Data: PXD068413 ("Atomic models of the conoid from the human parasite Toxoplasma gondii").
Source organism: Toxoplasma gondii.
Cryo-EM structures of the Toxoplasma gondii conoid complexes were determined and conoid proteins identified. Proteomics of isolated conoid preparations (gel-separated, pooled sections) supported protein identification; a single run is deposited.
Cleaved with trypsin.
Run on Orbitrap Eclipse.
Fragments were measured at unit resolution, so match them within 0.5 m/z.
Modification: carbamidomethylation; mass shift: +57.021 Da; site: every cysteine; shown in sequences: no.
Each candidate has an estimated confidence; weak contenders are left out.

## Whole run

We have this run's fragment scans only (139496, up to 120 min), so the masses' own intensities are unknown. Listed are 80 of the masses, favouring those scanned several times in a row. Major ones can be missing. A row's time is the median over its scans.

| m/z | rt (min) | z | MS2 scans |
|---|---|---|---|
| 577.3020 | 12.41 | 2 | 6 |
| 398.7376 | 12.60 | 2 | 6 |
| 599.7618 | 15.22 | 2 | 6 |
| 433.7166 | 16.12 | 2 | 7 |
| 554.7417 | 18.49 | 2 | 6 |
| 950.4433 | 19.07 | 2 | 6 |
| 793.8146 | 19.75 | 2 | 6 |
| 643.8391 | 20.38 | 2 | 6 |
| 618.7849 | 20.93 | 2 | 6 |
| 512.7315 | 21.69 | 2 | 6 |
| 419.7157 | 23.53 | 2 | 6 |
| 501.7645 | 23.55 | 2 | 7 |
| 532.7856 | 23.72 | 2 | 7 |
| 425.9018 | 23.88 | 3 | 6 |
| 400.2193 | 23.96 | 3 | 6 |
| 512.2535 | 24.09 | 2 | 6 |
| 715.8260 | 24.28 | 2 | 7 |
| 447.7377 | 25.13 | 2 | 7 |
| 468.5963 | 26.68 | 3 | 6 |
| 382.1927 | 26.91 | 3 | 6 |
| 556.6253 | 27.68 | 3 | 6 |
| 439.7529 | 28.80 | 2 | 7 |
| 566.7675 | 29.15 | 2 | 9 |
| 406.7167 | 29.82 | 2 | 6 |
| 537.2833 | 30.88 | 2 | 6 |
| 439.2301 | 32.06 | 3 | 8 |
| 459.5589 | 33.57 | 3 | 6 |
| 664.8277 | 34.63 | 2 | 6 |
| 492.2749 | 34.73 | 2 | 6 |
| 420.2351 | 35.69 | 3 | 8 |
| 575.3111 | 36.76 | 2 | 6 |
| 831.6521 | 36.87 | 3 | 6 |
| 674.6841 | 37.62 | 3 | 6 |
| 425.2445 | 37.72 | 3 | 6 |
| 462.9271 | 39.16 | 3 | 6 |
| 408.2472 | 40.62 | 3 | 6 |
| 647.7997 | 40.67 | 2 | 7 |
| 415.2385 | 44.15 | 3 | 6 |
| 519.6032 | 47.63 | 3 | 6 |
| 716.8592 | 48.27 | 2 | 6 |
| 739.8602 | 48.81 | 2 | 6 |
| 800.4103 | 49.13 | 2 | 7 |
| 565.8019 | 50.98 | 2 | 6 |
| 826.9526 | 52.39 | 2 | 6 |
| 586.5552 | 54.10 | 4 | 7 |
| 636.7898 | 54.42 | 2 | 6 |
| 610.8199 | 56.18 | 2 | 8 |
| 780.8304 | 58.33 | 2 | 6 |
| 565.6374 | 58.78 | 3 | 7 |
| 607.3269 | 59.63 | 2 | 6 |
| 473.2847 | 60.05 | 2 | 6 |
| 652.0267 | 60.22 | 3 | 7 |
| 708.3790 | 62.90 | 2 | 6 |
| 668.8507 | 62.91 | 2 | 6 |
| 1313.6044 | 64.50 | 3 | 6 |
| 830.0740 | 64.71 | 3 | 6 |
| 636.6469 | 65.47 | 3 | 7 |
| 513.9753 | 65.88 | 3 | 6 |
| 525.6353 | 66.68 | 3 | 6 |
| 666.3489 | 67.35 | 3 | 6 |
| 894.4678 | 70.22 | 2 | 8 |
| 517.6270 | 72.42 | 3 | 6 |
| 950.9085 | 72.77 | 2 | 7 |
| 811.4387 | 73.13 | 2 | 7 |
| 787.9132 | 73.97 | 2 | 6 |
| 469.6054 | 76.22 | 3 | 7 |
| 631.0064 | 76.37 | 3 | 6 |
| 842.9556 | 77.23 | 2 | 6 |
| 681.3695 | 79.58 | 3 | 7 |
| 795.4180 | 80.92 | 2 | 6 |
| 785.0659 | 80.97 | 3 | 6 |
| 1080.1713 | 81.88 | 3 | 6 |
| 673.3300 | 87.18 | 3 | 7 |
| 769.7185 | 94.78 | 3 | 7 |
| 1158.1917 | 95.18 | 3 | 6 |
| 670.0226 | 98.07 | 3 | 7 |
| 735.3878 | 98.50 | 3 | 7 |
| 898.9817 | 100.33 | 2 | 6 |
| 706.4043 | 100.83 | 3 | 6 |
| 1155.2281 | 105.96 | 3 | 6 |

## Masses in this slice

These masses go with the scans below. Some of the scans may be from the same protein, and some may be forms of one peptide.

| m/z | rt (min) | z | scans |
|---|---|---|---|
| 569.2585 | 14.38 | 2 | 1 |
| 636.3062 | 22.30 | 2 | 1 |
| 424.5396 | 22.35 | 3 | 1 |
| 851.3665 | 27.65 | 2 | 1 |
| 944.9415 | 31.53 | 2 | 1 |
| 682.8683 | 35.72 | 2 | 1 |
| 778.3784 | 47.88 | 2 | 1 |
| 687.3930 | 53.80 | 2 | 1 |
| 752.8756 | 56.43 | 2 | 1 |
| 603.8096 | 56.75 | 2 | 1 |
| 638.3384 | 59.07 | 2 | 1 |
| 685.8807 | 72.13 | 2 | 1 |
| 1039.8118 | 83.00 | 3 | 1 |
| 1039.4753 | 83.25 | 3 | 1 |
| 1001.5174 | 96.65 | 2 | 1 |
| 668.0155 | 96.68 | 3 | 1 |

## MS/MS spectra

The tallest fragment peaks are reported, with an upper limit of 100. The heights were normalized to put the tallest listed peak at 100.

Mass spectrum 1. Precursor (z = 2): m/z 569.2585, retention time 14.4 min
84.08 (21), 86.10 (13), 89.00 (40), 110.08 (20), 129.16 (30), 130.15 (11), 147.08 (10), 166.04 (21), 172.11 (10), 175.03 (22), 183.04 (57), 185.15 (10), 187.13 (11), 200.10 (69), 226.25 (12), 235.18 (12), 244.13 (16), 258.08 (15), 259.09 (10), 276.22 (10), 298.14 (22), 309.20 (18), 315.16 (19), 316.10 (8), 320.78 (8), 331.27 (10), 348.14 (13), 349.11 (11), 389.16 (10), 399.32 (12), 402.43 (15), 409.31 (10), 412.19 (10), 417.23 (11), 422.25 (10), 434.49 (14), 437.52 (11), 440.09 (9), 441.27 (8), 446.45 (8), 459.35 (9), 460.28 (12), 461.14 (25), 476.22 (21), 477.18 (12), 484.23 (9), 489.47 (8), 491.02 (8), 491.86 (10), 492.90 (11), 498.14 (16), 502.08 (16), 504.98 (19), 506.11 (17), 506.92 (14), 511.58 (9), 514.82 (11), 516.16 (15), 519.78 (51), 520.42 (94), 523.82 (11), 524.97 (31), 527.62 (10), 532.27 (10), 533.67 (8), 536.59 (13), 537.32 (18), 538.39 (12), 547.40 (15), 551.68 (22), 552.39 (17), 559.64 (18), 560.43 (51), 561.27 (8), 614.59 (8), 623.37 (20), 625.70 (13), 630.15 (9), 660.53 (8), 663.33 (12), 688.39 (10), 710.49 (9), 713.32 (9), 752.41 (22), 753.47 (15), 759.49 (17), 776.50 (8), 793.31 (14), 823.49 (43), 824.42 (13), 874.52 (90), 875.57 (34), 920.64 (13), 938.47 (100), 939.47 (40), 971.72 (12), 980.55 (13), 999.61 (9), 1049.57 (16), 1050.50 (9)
Fragment ions:
86.10 → imm(L/I)
129.16 → y1-H2O
147.08 → y1
172.11 → a2
183.04 → b2-NH3
200.10 → b2
276.22 → y2
298.14 → b3-NH3
315.16 → b3
389.16 → y3
476.22 → y4
524.97 → y9-H2O^2+
560.43 → precursor-H2O^2+
623.37 → y5
752.41 → y6
823.49 → y7
824.42 → y7 isotope
938.47 → y8
939.47 → y8 isotope
Candidate: AQDAEM[+15.9949]SLEK, 99%
Protein: Guanylate-binding protein (TGRH88_049740, A0A7J6JXV1)

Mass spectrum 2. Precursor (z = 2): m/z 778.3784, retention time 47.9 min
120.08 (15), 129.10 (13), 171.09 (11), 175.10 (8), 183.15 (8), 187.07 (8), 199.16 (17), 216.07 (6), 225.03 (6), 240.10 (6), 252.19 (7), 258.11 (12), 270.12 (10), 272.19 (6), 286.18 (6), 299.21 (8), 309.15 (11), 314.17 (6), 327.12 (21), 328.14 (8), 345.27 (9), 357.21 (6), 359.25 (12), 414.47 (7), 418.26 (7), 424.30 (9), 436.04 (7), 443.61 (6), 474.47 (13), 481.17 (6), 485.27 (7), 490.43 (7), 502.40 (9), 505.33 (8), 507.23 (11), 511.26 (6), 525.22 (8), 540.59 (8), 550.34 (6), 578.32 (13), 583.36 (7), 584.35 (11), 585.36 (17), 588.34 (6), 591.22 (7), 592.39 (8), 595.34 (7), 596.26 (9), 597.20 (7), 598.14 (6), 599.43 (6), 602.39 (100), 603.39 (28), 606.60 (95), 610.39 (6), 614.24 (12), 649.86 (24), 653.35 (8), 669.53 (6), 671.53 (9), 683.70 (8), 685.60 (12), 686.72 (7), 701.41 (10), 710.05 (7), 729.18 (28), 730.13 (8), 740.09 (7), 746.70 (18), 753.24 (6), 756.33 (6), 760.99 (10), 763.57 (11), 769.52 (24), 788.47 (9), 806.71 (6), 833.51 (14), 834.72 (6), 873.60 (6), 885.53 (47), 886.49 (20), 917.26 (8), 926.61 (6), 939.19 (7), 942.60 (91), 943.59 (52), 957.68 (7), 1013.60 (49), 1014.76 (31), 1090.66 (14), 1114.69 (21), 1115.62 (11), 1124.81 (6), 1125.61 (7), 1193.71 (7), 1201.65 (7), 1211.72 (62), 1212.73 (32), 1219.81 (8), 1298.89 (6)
Fragment ions:
175.10 → y1
187.07 → b2
240.10 → b3-H2O
258.11 → b3
327.12 → b4-H2O
345.27 → b4
418.26 → y3
424.30 → b5-H2O
505.33 → y4
525.22 → b6-H2O
584.35 → y5-H2O
585.36 → y5-NH3
596.26 → b7-H2O
602.39 → y5
603.39 → y5 isotope
606.60 → y12^2+
614.24 → b7
649.86 → y13^2+
653.35 → b8-H2O
671.53 → b8
685.60 → y14^2+
701.41 → y6
769.52 → precursor-H2O^2+
788.47 → y7
885.53 → y8
886.49 → y8 isotope
942.60 → y9
943.59 → y9 isotope
1013.60 → y10
1014.76 → y10 isotope
1114.69 → y11
1115.62 → y11 isotope
1193.71 → y12-H2O
1211.72 → y12
1212.73 → y12 isotope
Candidate: EGASPTAGPSVPSGWR, 99%
Protein: Guanylate-binding protein (TGRH88_049740, A0A7J6JXV1)

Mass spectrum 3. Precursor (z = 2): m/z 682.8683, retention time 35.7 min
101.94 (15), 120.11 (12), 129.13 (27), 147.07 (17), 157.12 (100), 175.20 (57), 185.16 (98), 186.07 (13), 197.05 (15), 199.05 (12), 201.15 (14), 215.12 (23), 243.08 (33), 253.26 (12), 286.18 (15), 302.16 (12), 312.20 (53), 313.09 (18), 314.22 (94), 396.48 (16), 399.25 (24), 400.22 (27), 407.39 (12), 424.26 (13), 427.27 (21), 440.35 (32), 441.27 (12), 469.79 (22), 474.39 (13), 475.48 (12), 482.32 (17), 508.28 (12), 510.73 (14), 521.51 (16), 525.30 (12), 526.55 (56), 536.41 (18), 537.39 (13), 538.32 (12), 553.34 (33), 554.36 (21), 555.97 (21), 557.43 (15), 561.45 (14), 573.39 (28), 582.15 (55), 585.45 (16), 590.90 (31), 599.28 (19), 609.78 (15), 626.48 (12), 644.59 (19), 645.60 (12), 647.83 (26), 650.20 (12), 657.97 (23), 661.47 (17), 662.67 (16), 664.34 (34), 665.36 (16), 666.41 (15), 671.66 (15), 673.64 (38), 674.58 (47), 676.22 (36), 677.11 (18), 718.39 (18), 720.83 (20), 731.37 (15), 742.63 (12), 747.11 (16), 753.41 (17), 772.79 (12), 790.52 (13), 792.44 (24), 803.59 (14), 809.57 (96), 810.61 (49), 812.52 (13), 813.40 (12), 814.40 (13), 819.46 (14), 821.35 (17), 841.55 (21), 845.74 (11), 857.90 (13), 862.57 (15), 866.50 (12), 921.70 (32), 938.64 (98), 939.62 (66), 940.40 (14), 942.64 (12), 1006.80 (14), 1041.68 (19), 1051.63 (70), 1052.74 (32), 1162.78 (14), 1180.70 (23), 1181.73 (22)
Fragment ions:
157.12 → a2 or y1-H2O
175.20 → y1
185.16 → b2
286.18 → a3
312.20 → y2
314.22 → b3
399.25 → a4
427.27 → b4
440.35 → y3
441.27 → y3 isotope
469.79 → y7^2+
526.55 → y8^2+
553.34 → y4
590.90 → y9^2+
673.64 → precursor-H2O^2+
792.44 → y6-NH3
809.57 → y6
810.61 → y6 isotope
812.52 → b7
938.64 → y7
939.62 → y7 isotope
1051.63 → y8
1052.74 → y8 isotope
1180.70 → y9
Candidate: ALELEQQLQHR, 99%
Protein: Guanylate-binding protein (TGRH88_049740, A0A7J6JXV1)

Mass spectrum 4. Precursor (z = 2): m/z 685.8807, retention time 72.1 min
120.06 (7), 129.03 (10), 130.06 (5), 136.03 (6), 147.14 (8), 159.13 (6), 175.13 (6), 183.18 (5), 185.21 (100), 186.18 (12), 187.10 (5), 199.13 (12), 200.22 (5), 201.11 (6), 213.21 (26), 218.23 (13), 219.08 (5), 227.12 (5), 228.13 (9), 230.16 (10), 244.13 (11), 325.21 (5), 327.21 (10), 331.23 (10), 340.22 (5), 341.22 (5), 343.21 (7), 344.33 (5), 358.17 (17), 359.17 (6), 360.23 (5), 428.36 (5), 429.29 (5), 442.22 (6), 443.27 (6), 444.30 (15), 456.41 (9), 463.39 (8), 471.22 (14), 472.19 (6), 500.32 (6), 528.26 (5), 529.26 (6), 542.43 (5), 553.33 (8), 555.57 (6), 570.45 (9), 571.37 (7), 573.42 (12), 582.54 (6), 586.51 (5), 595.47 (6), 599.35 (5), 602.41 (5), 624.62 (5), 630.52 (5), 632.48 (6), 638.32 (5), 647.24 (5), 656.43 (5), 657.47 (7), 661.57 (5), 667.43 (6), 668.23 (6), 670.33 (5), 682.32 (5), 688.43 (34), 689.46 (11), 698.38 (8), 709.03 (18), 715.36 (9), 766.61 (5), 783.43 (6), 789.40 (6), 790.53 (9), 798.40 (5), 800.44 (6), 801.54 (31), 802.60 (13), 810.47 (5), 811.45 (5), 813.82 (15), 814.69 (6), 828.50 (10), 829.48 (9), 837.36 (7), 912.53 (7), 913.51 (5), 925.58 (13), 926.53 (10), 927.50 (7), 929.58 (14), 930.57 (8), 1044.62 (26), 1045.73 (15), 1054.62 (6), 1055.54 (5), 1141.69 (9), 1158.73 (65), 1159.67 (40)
Fragment ions:
147.14 → y1
185.21 → a2
213.21 → b2
218.23 → y2
327.21 → b3
331.23 → y3
442.22 → b4
444.30 → y4
456.41 → y8-H2O^2+
542.43 → a5
553.33 → b5-NH3
570.45 → b5
573.42 → y5
670.33 → y6-H2O
688.43 → y6
689.46 → y6 isotope
783.43 → y7-H2O
798.40 → b7
801.54 → y7
802.60 → y7 isotope
912.53 → y8-NH3
927.50 → b8
929.58 → y8
930.57 → y8 isotope
1044.62 → y9
1045.73 → y9 isotope
1141.69 → y10-NH3
1158.73 → y10
1159.67 → y10 isotope
Candidate: VINDQIDELLAK, 99%
Protein: Guanylate-binding protein (TGRH88_049740, A0A7J6JXV1)

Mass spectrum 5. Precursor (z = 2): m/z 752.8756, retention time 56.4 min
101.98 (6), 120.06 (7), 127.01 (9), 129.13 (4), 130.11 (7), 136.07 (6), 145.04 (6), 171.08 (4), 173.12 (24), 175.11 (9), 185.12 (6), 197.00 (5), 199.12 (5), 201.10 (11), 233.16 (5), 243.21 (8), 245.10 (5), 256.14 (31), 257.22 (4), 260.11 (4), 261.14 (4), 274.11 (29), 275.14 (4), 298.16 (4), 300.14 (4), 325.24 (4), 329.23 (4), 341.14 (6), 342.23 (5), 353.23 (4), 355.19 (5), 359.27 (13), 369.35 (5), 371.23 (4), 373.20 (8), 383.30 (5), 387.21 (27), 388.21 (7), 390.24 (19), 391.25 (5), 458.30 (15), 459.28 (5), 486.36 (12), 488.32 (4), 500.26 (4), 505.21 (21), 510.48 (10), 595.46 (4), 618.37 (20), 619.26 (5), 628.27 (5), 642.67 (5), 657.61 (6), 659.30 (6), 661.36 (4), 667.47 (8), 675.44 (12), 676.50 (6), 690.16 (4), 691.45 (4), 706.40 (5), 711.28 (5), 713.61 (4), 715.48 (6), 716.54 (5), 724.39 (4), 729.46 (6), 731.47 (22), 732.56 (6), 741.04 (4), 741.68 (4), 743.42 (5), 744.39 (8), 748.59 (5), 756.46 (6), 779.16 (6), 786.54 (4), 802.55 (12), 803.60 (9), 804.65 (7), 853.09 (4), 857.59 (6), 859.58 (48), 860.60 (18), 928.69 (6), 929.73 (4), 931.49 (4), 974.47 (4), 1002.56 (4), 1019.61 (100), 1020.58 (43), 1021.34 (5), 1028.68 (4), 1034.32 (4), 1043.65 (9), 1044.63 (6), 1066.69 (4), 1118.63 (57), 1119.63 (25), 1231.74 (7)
Fragment ions:
127.01 → b2-H2O
145.04 → b2
175.11 → y1
256.14 → b3-H2O
274.11 → b3
359.27 → a4
369.35 → b4-H2O
373.20 → y3-NH3
387.21 → b4
388.21 → b4 isotope
390.24 → y3
391.25 → y3 isotope
458.30 → a5
486.36 → b5
488.32 → y4-NH3
505.21 → y4
510.48 → y9^2+
618.37 → y5
619.26 → y5 isotope
628.27 → b6-H2O
675.44 → a7
731.47 → y6
732.56 → y6 isotope
756.46 → b8-H2O
802.55 → y7
859.58 → y8
860.60 → y8 isotope
1002.56 → y9-NH3
1019.61 → y9
1020.58 → y9 isotope
1118.63 → y10
1119.63 → y10 isotope
1231.74 → y11
Candidate: GSEIVCGALLDQSR, 99%
Protein: Guanylate-binding protein (TGRH88_049740, A0A7J6JXV1)

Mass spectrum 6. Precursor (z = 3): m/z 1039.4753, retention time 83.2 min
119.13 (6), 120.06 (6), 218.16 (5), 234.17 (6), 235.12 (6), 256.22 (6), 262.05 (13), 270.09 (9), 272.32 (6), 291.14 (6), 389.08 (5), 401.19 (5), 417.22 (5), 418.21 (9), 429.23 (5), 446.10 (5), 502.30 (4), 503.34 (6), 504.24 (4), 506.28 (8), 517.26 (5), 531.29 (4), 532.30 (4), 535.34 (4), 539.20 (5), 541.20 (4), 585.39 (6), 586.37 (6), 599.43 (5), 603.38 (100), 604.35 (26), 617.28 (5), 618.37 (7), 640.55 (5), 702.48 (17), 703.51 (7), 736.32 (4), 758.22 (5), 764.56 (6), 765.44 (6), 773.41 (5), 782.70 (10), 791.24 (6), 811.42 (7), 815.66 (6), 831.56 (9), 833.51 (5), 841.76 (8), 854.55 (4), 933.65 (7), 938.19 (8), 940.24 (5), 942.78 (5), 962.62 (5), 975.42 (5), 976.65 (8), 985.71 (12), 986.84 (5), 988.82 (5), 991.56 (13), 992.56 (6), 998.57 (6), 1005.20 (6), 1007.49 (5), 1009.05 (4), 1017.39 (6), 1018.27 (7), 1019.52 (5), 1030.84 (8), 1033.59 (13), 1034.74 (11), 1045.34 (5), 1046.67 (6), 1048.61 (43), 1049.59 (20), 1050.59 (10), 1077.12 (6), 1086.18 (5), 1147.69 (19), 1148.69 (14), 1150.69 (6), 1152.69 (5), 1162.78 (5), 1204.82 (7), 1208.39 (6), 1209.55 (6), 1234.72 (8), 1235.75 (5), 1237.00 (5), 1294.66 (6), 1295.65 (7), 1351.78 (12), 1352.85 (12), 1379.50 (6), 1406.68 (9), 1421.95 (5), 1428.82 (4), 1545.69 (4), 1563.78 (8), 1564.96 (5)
Fragment ions:
262.05 → b2
418.21 → b4
506.28 → y5
531.29 → b5
585.39 → y6-H2O
603.38 → y6
604.35 → y6 isotope
702.48 → y7
703.51 → y7 isotope
782.70 → b15^2+
831.56 → y8
985.71 → y19^2+ or b19^2+
991.56 → y9
992.56 → y9 isotope
1033.59 → precursor-H2O^3+
1048.61 → y10
1049.59 → y10 isotope
1147.69 → y11 or b11
1234.72 → y12
1235.75 → y12 isotope
1294.66 → b12
1351.78 → b13
1352.85 → b13 isotope
1406.68 → y14
1563.78 → b15
1564.96 → b15 isotope
Candidate: TCVGLPHPLGDFGPDFGDSVGCEVPSQGSK, 99%
Protein: Guanylate-binding protein (TGRH88_049740, A0A7J6JXV1)

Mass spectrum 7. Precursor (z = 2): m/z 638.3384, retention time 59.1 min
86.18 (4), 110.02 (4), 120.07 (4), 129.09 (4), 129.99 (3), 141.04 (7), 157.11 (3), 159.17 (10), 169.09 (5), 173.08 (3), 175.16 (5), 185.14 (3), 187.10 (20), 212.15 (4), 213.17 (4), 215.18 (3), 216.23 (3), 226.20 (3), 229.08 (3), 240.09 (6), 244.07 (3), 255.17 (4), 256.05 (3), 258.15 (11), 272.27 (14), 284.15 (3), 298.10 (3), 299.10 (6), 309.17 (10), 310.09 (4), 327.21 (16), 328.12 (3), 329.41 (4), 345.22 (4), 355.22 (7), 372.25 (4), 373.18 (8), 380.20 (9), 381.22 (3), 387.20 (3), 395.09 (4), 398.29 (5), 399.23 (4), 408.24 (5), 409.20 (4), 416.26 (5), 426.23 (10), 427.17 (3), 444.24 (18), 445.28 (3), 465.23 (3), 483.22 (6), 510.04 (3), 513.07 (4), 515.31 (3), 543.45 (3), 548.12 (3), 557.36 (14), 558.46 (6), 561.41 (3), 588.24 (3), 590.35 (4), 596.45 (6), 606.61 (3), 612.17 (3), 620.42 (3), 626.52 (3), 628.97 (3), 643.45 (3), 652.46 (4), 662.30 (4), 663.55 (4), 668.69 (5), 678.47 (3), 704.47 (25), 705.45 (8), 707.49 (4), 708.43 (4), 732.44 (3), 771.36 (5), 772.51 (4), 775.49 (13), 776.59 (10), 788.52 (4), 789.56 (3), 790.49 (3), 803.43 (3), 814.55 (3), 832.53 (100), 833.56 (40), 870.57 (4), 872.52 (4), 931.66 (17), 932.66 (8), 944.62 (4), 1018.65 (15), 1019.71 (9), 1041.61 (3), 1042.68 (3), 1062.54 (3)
Fragment ions:
86.18 → imm(L/I)
120.07 → imm(F)
157.11 → y1-H2O
159.17 → a2
169.09 → b2-H2O
175.16 → y1
187.10 → b2
240.09 → b3-H2O
255.17 → y2-NH3
258.15 → b3
272.27 → y2
327.21 → b4-H2O
345.22 → b4
355.22 → y3-H2O
373.18 → y3
416.26 → a5
426.23 → b5-H2O
444.24 → b5 or y4
483.22 → b6-H2O
557.36 → y5
558.46 → y5 isotope
704.47 → y6
705.45 → y6 isotope
775.49 → y7
832.53 → y8
833.56 → y8 isotope
931.66 → y9
932.66 → y9 isotope
1018.65 → y10
1019.71 → y10 isotope
Candidate: EGASVGAFLATPR, 99%
Protein: Guanylate-binding protein (TGRH88_049740, A0A7J6JXV1)

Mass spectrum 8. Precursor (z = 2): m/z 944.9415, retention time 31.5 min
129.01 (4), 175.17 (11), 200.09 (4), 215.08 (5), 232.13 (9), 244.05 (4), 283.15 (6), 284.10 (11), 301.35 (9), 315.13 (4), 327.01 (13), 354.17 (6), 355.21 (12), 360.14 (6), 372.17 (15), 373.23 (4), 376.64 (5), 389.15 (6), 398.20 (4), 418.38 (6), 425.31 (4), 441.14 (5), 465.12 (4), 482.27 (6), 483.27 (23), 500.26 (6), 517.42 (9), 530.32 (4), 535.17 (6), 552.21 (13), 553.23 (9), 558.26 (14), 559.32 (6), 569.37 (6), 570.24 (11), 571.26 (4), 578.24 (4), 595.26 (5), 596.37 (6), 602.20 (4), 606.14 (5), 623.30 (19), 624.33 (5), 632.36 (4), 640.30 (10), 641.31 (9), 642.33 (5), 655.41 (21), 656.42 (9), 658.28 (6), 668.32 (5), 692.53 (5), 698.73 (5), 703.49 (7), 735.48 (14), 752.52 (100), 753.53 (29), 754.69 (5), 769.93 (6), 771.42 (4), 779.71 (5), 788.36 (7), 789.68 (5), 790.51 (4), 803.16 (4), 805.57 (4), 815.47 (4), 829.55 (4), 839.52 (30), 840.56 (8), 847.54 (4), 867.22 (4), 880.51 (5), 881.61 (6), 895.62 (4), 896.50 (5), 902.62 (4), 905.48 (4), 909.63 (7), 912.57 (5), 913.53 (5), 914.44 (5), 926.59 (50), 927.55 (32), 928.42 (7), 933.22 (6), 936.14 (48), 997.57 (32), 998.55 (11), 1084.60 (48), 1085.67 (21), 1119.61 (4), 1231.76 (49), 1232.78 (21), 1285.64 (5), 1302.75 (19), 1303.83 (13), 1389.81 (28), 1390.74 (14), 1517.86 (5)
Fragment ions:
175.17 → y1
232.13 → y2
283.15 → b3-H2O
284.10 → b3-NH3
301.35 → b3
354.17 → b4-H2O
355.21 → b4-NH3
360.14 → y3
372.17 → b4
373.23 → b4 isotope
482.27 → b5-H2O
483.27 → b5-NH3
500.26 → b5
558.26 → y5
569.37 → b6-H2O
570.24 → b6-NH3
571.26 → b6-NH3 isotope
640.30 → b7-H2O
655.41 → y6
656.42 → y6 isotope
658.28 → b7
735.48 → y7-NH3
752.52 → y7
753.53 → y7 isotope
788.36 → b8-NH3
839.52 → y8
840.56 → y8 isotope
926.59 → y9
927.55 → y9 isotope
936.14 → precursor-H2O^2+
997.57 → y10
998.55 → y10 isotope
1084.60 → y11
1085.67 → y11 isotope
1119.61 → b12-H2O
1231.76 → y12
1232.78 → y12 isotope
1285.64 → y13-NH3
1302.75 → y13
1303.83 → y13 isotope
1389.81 → y14
1390.74 → y14 isotope
1517.86 → y15
Candidate: QGDAQSAFSASSPPPTQGR, 99%
Protein: Guanylate-binding protein (TGRH88_049740, A0A7J6JXV1)

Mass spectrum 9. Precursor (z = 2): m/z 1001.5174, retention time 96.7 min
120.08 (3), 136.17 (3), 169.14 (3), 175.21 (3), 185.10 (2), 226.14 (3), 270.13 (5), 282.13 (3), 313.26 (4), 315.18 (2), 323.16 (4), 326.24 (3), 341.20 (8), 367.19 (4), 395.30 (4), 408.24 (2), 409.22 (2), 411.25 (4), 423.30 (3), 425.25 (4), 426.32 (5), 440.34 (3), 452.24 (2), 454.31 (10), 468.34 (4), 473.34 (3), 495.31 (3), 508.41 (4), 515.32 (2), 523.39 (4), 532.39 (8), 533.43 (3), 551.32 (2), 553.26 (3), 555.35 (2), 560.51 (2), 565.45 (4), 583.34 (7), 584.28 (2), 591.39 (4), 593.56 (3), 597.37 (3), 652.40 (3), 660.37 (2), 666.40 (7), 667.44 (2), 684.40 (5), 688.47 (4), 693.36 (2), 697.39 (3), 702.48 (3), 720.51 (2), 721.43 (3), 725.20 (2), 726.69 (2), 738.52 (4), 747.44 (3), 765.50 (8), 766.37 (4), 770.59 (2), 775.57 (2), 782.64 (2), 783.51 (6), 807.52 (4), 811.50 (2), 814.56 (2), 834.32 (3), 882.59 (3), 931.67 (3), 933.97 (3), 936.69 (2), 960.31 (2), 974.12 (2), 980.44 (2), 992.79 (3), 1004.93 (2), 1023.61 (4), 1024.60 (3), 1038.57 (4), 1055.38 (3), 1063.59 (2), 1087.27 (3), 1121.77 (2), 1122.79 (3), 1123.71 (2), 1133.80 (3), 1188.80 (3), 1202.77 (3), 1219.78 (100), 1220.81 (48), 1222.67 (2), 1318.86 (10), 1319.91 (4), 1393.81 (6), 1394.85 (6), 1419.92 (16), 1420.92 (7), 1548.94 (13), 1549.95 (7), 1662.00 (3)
Fragment ions:
120.08 → imm(F)
175.21 → y1
270.13 → b3
313.26 → a4
323.16 → b4-H2O
341.20 → b4
426.32 → a5
454.31 → b5
532.39 → y4
533.43 → y4 isotope
555.35 → a6
583.34 → b6
584.28 → b6 isotope
660.37 → y5
666.40 → b7-H2O
667.44 → b7-H2O isotope
684.40 → b7
765.50 → b8-H2O
766.37 → b8-H2O isotope
783.51 → b8
807.52 → y6
936.69 → y7
1023.61 → y8
1024.60 → y8 isotope
1202.77 → y10-NH3
1219.78 → y10
1220.81 → y10 isotope
1318.86 → y11
1319.91 → y11 isotope
1419.92 → y12
1420.92 → y12 isotope
1548.94 → y13
1662.00 → y14
Candidate: DGPALETVPVSEFQPIFR, 99%
Protein: Guanylate-binding protein (TGRH88_049740, A0A7J6JXV1)

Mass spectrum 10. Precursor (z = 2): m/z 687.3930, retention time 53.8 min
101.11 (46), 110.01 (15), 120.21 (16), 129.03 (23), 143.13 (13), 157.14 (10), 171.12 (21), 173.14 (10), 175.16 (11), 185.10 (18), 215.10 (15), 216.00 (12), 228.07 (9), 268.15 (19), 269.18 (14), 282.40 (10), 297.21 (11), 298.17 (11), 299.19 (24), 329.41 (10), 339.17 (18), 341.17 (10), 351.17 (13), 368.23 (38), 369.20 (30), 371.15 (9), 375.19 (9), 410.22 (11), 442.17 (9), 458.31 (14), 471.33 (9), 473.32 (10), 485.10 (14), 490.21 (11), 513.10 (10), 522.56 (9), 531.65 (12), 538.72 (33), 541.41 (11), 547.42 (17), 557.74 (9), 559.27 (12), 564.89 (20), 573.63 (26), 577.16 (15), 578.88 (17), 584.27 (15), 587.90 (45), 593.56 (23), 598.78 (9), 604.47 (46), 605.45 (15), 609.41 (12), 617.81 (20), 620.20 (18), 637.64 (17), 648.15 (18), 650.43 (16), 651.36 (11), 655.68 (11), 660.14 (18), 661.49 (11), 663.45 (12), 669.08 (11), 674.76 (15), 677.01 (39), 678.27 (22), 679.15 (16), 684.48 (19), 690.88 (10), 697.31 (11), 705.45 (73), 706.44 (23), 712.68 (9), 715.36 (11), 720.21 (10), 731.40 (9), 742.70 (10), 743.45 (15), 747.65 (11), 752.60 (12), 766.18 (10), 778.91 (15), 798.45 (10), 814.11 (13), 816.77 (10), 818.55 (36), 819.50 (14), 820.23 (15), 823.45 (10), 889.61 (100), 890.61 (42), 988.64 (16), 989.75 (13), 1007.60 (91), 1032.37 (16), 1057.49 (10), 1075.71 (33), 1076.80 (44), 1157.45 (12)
Fragment ions:
120.21 → imm(F)
143.13 → a2
171.12 → b2
299.19 → b3
368.23 → b4-H2O
538.72 → y11^2+
547.42 → y5
604.47 → y6
605.45 → y6 isotope
705.45 → y7
706.44 → y7 isotope
818.55 → y8
819.50 → y8 isotope
889.61 → y9
890.61 → y9 isotope
988.64 → y10
989.75 → y10 isotope
1075.71 → y11
Candidate: VAQSVAITGPGFVK, 99%
Protein: Guanylate-binding protein (TGRH88_049740, A0A7J6JXV1)

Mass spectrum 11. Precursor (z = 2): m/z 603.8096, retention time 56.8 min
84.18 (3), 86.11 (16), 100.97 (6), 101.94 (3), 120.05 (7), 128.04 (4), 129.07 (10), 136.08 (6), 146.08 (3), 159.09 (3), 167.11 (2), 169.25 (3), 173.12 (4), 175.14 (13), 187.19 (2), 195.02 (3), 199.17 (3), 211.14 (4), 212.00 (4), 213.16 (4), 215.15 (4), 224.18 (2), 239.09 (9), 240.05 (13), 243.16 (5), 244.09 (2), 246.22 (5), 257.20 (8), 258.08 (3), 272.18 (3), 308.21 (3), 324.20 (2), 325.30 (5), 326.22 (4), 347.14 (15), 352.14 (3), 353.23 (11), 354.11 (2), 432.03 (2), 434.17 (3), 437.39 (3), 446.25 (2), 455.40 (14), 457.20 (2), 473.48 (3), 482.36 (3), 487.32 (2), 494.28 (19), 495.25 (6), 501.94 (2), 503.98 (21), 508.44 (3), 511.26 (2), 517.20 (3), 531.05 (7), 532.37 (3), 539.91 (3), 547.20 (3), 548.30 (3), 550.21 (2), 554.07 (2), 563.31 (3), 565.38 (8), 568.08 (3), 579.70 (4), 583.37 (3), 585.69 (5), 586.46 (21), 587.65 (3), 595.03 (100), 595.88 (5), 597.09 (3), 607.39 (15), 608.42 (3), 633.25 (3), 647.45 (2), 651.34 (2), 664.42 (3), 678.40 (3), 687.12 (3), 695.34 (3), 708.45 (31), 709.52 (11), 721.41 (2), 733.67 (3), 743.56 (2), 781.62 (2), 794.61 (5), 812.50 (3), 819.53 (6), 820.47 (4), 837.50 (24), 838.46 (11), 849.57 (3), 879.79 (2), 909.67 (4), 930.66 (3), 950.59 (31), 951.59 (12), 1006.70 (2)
Fragment ions:
86.11 → imm(L/I)
120.05 → imm(F)
175.14 → y1
239.09 → b2-H2O
240.05 → b2-NH3
257.20 → b2
272.18 → y2-H2O
347.14 → y3
353.23 → b3-NH3
354.11 → b3-NH3 isotope
482.36 → b4-NH3
494.28 → y4
495.25 → y4 isotope
583.37 → b5-NH3
595.03 → precursor-H2O^2+
607.39 → y5
608.42 → y5 isotope
708.45 → y6
709.52 → y6 isotope
819.53 → y7-H2O
837.50 → y7
838.46 → y7 isotope
950.59 → y8
951.59 → y8 isotope
Candidate: QQLETLFGDR, 99%
Protein: Guanylate-binding protein (TGRH88_049740, A0A7J6JXV1)

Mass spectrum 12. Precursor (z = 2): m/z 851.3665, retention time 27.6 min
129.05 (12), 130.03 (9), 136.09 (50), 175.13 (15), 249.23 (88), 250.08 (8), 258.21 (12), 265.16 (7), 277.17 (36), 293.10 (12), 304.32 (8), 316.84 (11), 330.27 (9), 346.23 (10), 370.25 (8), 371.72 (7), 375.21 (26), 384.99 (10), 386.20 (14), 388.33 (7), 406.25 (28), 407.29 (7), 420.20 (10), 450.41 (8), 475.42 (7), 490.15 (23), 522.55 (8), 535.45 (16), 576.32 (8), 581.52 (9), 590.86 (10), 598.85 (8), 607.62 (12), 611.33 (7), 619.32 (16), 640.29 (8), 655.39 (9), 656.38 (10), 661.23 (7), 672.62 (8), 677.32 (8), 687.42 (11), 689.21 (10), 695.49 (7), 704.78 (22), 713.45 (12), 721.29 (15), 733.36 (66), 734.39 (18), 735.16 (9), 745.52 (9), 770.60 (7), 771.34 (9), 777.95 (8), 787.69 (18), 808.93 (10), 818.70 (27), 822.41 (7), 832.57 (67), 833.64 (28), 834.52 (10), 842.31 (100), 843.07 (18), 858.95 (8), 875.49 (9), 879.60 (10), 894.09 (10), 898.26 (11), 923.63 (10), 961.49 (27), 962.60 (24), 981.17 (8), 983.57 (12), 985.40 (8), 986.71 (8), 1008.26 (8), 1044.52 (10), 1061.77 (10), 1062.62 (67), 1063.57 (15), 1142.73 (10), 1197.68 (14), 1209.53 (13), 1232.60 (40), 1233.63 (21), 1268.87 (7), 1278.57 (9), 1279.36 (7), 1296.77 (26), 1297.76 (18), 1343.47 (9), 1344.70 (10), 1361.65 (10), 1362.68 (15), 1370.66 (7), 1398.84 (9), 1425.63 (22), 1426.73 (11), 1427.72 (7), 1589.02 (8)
Fragment ions:
136.09 → imm(Y)
175.13 → y1
249.23 → a2
277.17 → b2
304.32 → y2
375.21 → y3
388.33 → b3-H2O
406.25 → b3
407.29 → b3 isotope
475.42 → b4-H2O
490.15 → y4
619.32 → y5
640.29 → b5
713.45 → y12^2+ or a6
733.36 → y6
734.39 → y6 isotope
832.57 → y7
833.64 → y7 isotope
842.31 → precursor-H2O^2+
961.49 → y8
1044.52 → y9-H2O
1062.62 → y9
1063.57 → y9 isotope
1209.53 → y10
1278.57 → y11-H2O
1370.66 → a12
1425.63 → y12
1426.73 → y12 isotope
Candidate: LYESM[+15.9949]TEVNEDAER, 99%
Protein: Guanylate-binding protein (TGRH88_049740, A0A7J6JXV1)

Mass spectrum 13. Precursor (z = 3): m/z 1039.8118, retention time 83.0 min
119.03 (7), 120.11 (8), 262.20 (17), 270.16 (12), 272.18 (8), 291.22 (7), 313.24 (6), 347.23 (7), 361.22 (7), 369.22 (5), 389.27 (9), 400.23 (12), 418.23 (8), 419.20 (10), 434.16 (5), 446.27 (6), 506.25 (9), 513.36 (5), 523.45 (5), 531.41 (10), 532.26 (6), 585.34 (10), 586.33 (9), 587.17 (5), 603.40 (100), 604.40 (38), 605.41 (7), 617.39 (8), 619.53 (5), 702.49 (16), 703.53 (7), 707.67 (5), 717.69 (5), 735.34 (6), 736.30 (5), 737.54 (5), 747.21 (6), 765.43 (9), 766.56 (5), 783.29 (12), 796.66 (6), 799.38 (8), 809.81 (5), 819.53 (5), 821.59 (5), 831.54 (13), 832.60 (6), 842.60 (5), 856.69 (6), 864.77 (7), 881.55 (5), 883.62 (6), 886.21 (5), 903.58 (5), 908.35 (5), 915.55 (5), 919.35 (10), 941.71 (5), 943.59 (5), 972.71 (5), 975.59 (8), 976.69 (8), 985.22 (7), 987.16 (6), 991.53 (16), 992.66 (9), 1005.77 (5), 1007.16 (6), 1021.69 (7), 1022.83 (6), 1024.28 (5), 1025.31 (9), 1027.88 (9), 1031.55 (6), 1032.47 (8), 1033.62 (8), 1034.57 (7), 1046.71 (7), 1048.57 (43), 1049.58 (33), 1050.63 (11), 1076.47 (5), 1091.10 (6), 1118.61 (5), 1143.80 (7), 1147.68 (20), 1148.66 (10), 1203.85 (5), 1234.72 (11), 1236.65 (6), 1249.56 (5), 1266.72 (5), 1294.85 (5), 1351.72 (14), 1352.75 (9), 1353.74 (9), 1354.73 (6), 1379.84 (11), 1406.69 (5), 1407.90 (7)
Fragment ions:
120.11 → imm(F)
262.20 → b2
291.22 → y3
361.22 → b3
400.23 → b4-H2O
418.23 → b4
419.20 → y4
506.25 → y5
513.36 → b5-H2O
531.41 → b5
585.34 → y6-H2O
603.40 → y6
604.40 → y6 isotope
702.49 → y7
703.53 → y7 isotope
765.43 → b7
766.56 → b7 isotope
831.54 → y8
832.60 → y8 isotope
883.62 → y17^2+
975.59 → b9
991.53 → y9
992.66 → y9 isotope
1031.55 → y10-NH3
1033.62 → precursor-H2O^3+
1048.57 → y10
1049.58 → y10 isotope
1147.68 → y11 or b11
1234.72 → y12
1294.85 → b12
1351.72 → b13
1352.75 → b13 isotope
1406.69 → y14
Candidate: TCVGLPHPLGDFGPDFGDSVGCEVPSQGSK with an M+1 precursor, 99%
Protein: Guanylate-binding protein (TGRH88_049740, A0A7J6JXV1)

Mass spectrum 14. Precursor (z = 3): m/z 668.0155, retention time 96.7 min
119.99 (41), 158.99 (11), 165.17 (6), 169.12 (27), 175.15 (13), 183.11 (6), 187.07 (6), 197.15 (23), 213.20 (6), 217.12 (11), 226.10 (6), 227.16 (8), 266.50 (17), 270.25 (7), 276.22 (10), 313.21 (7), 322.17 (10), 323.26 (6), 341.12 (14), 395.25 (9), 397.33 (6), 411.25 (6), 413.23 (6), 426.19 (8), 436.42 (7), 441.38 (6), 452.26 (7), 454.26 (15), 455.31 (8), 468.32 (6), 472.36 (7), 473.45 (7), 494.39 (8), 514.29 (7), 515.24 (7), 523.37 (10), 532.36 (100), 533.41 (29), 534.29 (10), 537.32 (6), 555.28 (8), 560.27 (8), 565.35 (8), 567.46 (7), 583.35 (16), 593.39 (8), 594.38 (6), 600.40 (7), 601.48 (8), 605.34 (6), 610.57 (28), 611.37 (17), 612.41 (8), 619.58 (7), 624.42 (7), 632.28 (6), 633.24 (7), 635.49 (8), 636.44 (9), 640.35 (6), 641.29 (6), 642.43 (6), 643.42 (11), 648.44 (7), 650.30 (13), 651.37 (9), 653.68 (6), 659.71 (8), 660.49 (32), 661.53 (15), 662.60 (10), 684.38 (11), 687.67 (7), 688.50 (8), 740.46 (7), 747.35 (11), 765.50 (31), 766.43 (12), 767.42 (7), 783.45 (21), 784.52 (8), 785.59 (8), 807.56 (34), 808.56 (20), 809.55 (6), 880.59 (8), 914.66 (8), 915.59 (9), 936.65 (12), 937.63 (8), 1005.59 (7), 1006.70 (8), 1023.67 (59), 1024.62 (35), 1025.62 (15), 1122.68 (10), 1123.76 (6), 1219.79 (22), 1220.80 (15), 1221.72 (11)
Same neutral mass as scan 9, at another charge and at about the same time. The peaks in common include that scan's b8, y1, y4, y5, y6, y7, y8 and y10.
Fragment ions:
119.99 → imm(F)
175.15 → y1
270.25 → b3
313.21 → a4
322.17 → y2
341.12 → b4
454.26 → b5
532.36 → y4
533.41 → y4 isotope
565.35 → b6-H2O
583.35 → b6
610.57 → y10^2+
643.42 → y5-NH3
660.49 → y5
661.53 → y5 isotope
684.38 → b7
765.50 → b8-H2O
766.43 → b8-H2O isotope
783.45 → b8
807.56 → y6
808.56 → y6 isotope
880.59 → b9
914.66 → b17^2+
915.59 → y16^2+
936.65 → y7
937.63 → y7 isotope
1005.59 → y8-H2O
1023.67 → y8
1024.62 → y8 isotope
1122.68 → y9
1123.76 → y9 isotope
1219.79 → y10
1220.80 → y10 isotope
Candidate: DGPALETVPVSEFQPIFR, 99%
Protein: Guanylate-binding protein (TGRH88_049740, A0A7J6JXV1)

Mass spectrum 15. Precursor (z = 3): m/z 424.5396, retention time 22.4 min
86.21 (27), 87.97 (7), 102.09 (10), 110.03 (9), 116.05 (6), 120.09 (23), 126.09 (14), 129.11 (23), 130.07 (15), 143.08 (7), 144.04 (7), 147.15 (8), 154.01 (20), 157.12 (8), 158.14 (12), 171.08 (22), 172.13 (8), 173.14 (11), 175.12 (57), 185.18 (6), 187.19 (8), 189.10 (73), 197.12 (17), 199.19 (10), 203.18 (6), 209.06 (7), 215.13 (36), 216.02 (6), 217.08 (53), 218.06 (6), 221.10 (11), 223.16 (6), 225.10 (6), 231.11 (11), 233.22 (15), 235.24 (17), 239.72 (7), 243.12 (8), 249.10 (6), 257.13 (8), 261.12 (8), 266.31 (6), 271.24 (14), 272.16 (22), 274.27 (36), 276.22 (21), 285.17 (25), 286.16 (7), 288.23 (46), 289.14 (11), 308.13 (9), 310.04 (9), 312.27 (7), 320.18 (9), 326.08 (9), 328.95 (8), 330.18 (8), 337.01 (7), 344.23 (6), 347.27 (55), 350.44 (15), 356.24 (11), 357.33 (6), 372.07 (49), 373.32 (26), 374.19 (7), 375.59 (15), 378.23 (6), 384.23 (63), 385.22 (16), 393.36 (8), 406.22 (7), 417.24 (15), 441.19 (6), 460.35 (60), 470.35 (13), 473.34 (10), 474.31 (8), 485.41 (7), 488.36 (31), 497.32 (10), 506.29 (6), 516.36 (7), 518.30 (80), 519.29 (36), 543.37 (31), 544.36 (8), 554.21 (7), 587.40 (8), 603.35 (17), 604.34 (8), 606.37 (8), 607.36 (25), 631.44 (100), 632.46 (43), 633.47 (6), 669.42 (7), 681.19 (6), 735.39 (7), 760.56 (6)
Fragment ions:
86.21 → imm(L/I)
110.03 → imm(H)
120.09 → a1
143.08 → b2^2+
157.12 → y1-H2O
158.14 → y1-NH3
175.12 → y1
187.19 → y3^2+
274.27 → y2
285.17 → b2
356.24 → a3 or y3-NH3
373.32 → y3
374.19 → y3 isotope
384.23 → b3
385.22 → b3 isotope
470.35 → y4-H2O
488.36 → y4
497.32 → b4
603.35 → y5
604.34 → y5 isotope
669.42 → b6
Candidate: M[+15.9949]HVIGDDDVVR, 99%
Protein: Guanylate-binding protein (TGRH88_049740, A0A7J6JXV1)

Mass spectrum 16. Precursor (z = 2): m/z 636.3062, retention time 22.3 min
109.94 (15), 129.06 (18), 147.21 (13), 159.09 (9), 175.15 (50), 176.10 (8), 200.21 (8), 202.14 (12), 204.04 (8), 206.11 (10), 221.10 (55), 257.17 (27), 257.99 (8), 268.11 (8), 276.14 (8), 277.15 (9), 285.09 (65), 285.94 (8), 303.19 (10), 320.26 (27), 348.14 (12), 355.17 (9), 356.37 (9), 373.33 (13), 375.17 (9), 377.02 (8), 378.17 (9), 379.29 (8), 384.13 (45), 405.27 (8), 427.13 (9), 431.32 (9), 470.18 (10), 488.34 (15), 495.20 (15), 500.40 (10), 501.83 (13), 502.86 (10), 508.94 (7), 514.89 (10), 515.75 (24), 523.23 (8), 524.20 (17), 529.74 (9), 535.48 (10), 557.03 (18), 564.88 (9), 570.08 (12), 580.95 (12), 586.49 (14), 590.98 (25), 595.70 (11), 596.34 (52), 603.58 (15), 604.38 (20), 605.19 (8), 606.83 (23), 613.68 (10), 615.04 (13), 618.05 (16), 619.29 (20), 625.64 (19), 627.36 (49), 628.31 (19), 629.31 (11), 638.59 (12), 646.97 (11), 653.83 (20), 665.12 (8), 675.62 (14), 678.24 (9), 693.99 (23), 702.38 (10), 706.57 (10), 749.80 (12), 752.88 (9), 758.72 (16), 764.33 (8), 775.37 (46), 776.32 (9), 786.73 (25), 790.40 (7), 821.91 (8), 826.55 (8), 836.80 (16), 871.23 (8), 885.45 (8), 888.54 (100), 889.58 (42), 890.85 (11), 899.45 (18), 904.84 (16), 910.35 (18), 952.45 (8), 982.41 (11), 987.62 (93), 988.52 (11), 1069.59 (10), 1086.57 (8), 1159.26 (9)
The same neutral mass as scan 15, at another charge and at about the same time. Recurring here: scan 15's b2, b3, y1, y3 and y4.
Fragment ions:
109.94 → imm(H)
175.15 → y1
257.17 → a2 or y2-NH3
285.09 → b2
355.17 → y3-H2O
373.33 → y3
384.13 → b3
488.34 → y4
627.36 → precursor-H2O^2+
775.37 → y7
776.32 → y7 isotope
888.54 → y8
889.58 → y8 isotope
899.45 → b8
987.62 → y9
988.52 → y9 isotope
Candidate: M[+15.9949]HVIGDDDVVR, 99%
Protein: Guanylate-binding protein (TGRH88_049740, A0A7J6JXV1)

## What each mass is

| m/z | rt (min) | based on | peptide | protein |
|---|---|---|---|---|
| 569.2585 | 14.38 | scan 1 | AQDAEM[+15.9949]SLEK | Guanylate-binding protein (A0A7J6JXV1) |
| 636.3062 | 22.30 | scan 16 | M[+15.9949]HVIGDDDVVR | Guanylate-binding protein (A0A7J6JXV1) |
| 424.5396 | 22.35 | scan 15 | M[+15.9949]HVIGDDDVVR | Guanylate-binding protein (A0A7J6JXV1) |
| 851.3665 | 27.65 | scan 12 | LYESM[+15.9949]TEVNEDAER | Guanylate-binding protein (A0A7J6JXV1) |
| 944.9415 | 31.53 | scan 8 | QGDAQSAFSASSPPPTQGR | Guanylate-binding protein (A0A7J6JXV1) |
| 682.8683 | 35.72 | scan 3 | ALELEQQLQHR | Guanylate-binding protein (A0A7J6JXV1) |
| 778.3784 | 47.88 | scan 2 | EGASPTAGPSVPSGWR | Guanylate-binding protein (A0A7J6JXV1) |
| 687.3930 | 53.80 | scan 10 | VAQSVAITGPGFVK | Guanylate-binding protein (A0A7J6JXV1) |
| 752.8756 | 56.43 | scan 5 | GSEIVCGALLDQSR | Guanylate-binding protein (A0A7J6JXV1) |
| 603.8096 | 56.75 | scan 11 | QQLETLFGDR | Guanylate-binding protein (A0A7J6JXV1) |
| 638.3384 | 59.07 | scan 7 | EGASVGAFLATPR | Guanylate-binding protein (A0A7J6JXV1) |
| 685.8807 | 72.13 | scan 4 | VINDQIDELLAK | Guanylate-binding protein (A0A7J6JXV1) |
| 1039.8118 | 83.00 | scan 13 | TCVGLPHPLGDFGPDFGDSVGCEVPSQGSK with an M+1 precursor | Guanylate-binding protein (A0A7J6JXV1) |
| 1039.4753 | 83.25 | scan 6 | TCVGLPHPLGDFGPDFGDSVGCEVPSQGSK | Guanylate-binding protein (A0A7J6JXV1) |
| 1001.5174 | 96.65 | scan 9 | DGPALETVPVSEFQPIFR | Guanylate-binding protein (A0A7J6JXV1) |
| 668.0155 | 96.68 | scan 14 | DGPALETVPVSEFQPIFR | Guanylate-binding protein (A0A7J6JXV1) |

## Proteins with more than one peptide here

- Scans 1, 2, 3, 4, 5, 6, 7, 8, 9, 10, 11, 12, 13, 14, 15 and 16: 13 peptides of Guanylate-binding protein (TGRH88_049740, A0A7J6JXV1). These scans cover residues 853-868, 941-980, 984-996, 1028-1046, 1051-1068, 1086-1099, 1175-1185, 1235-1248, 1267-1292 and 1305-1325 of its 1396 residues.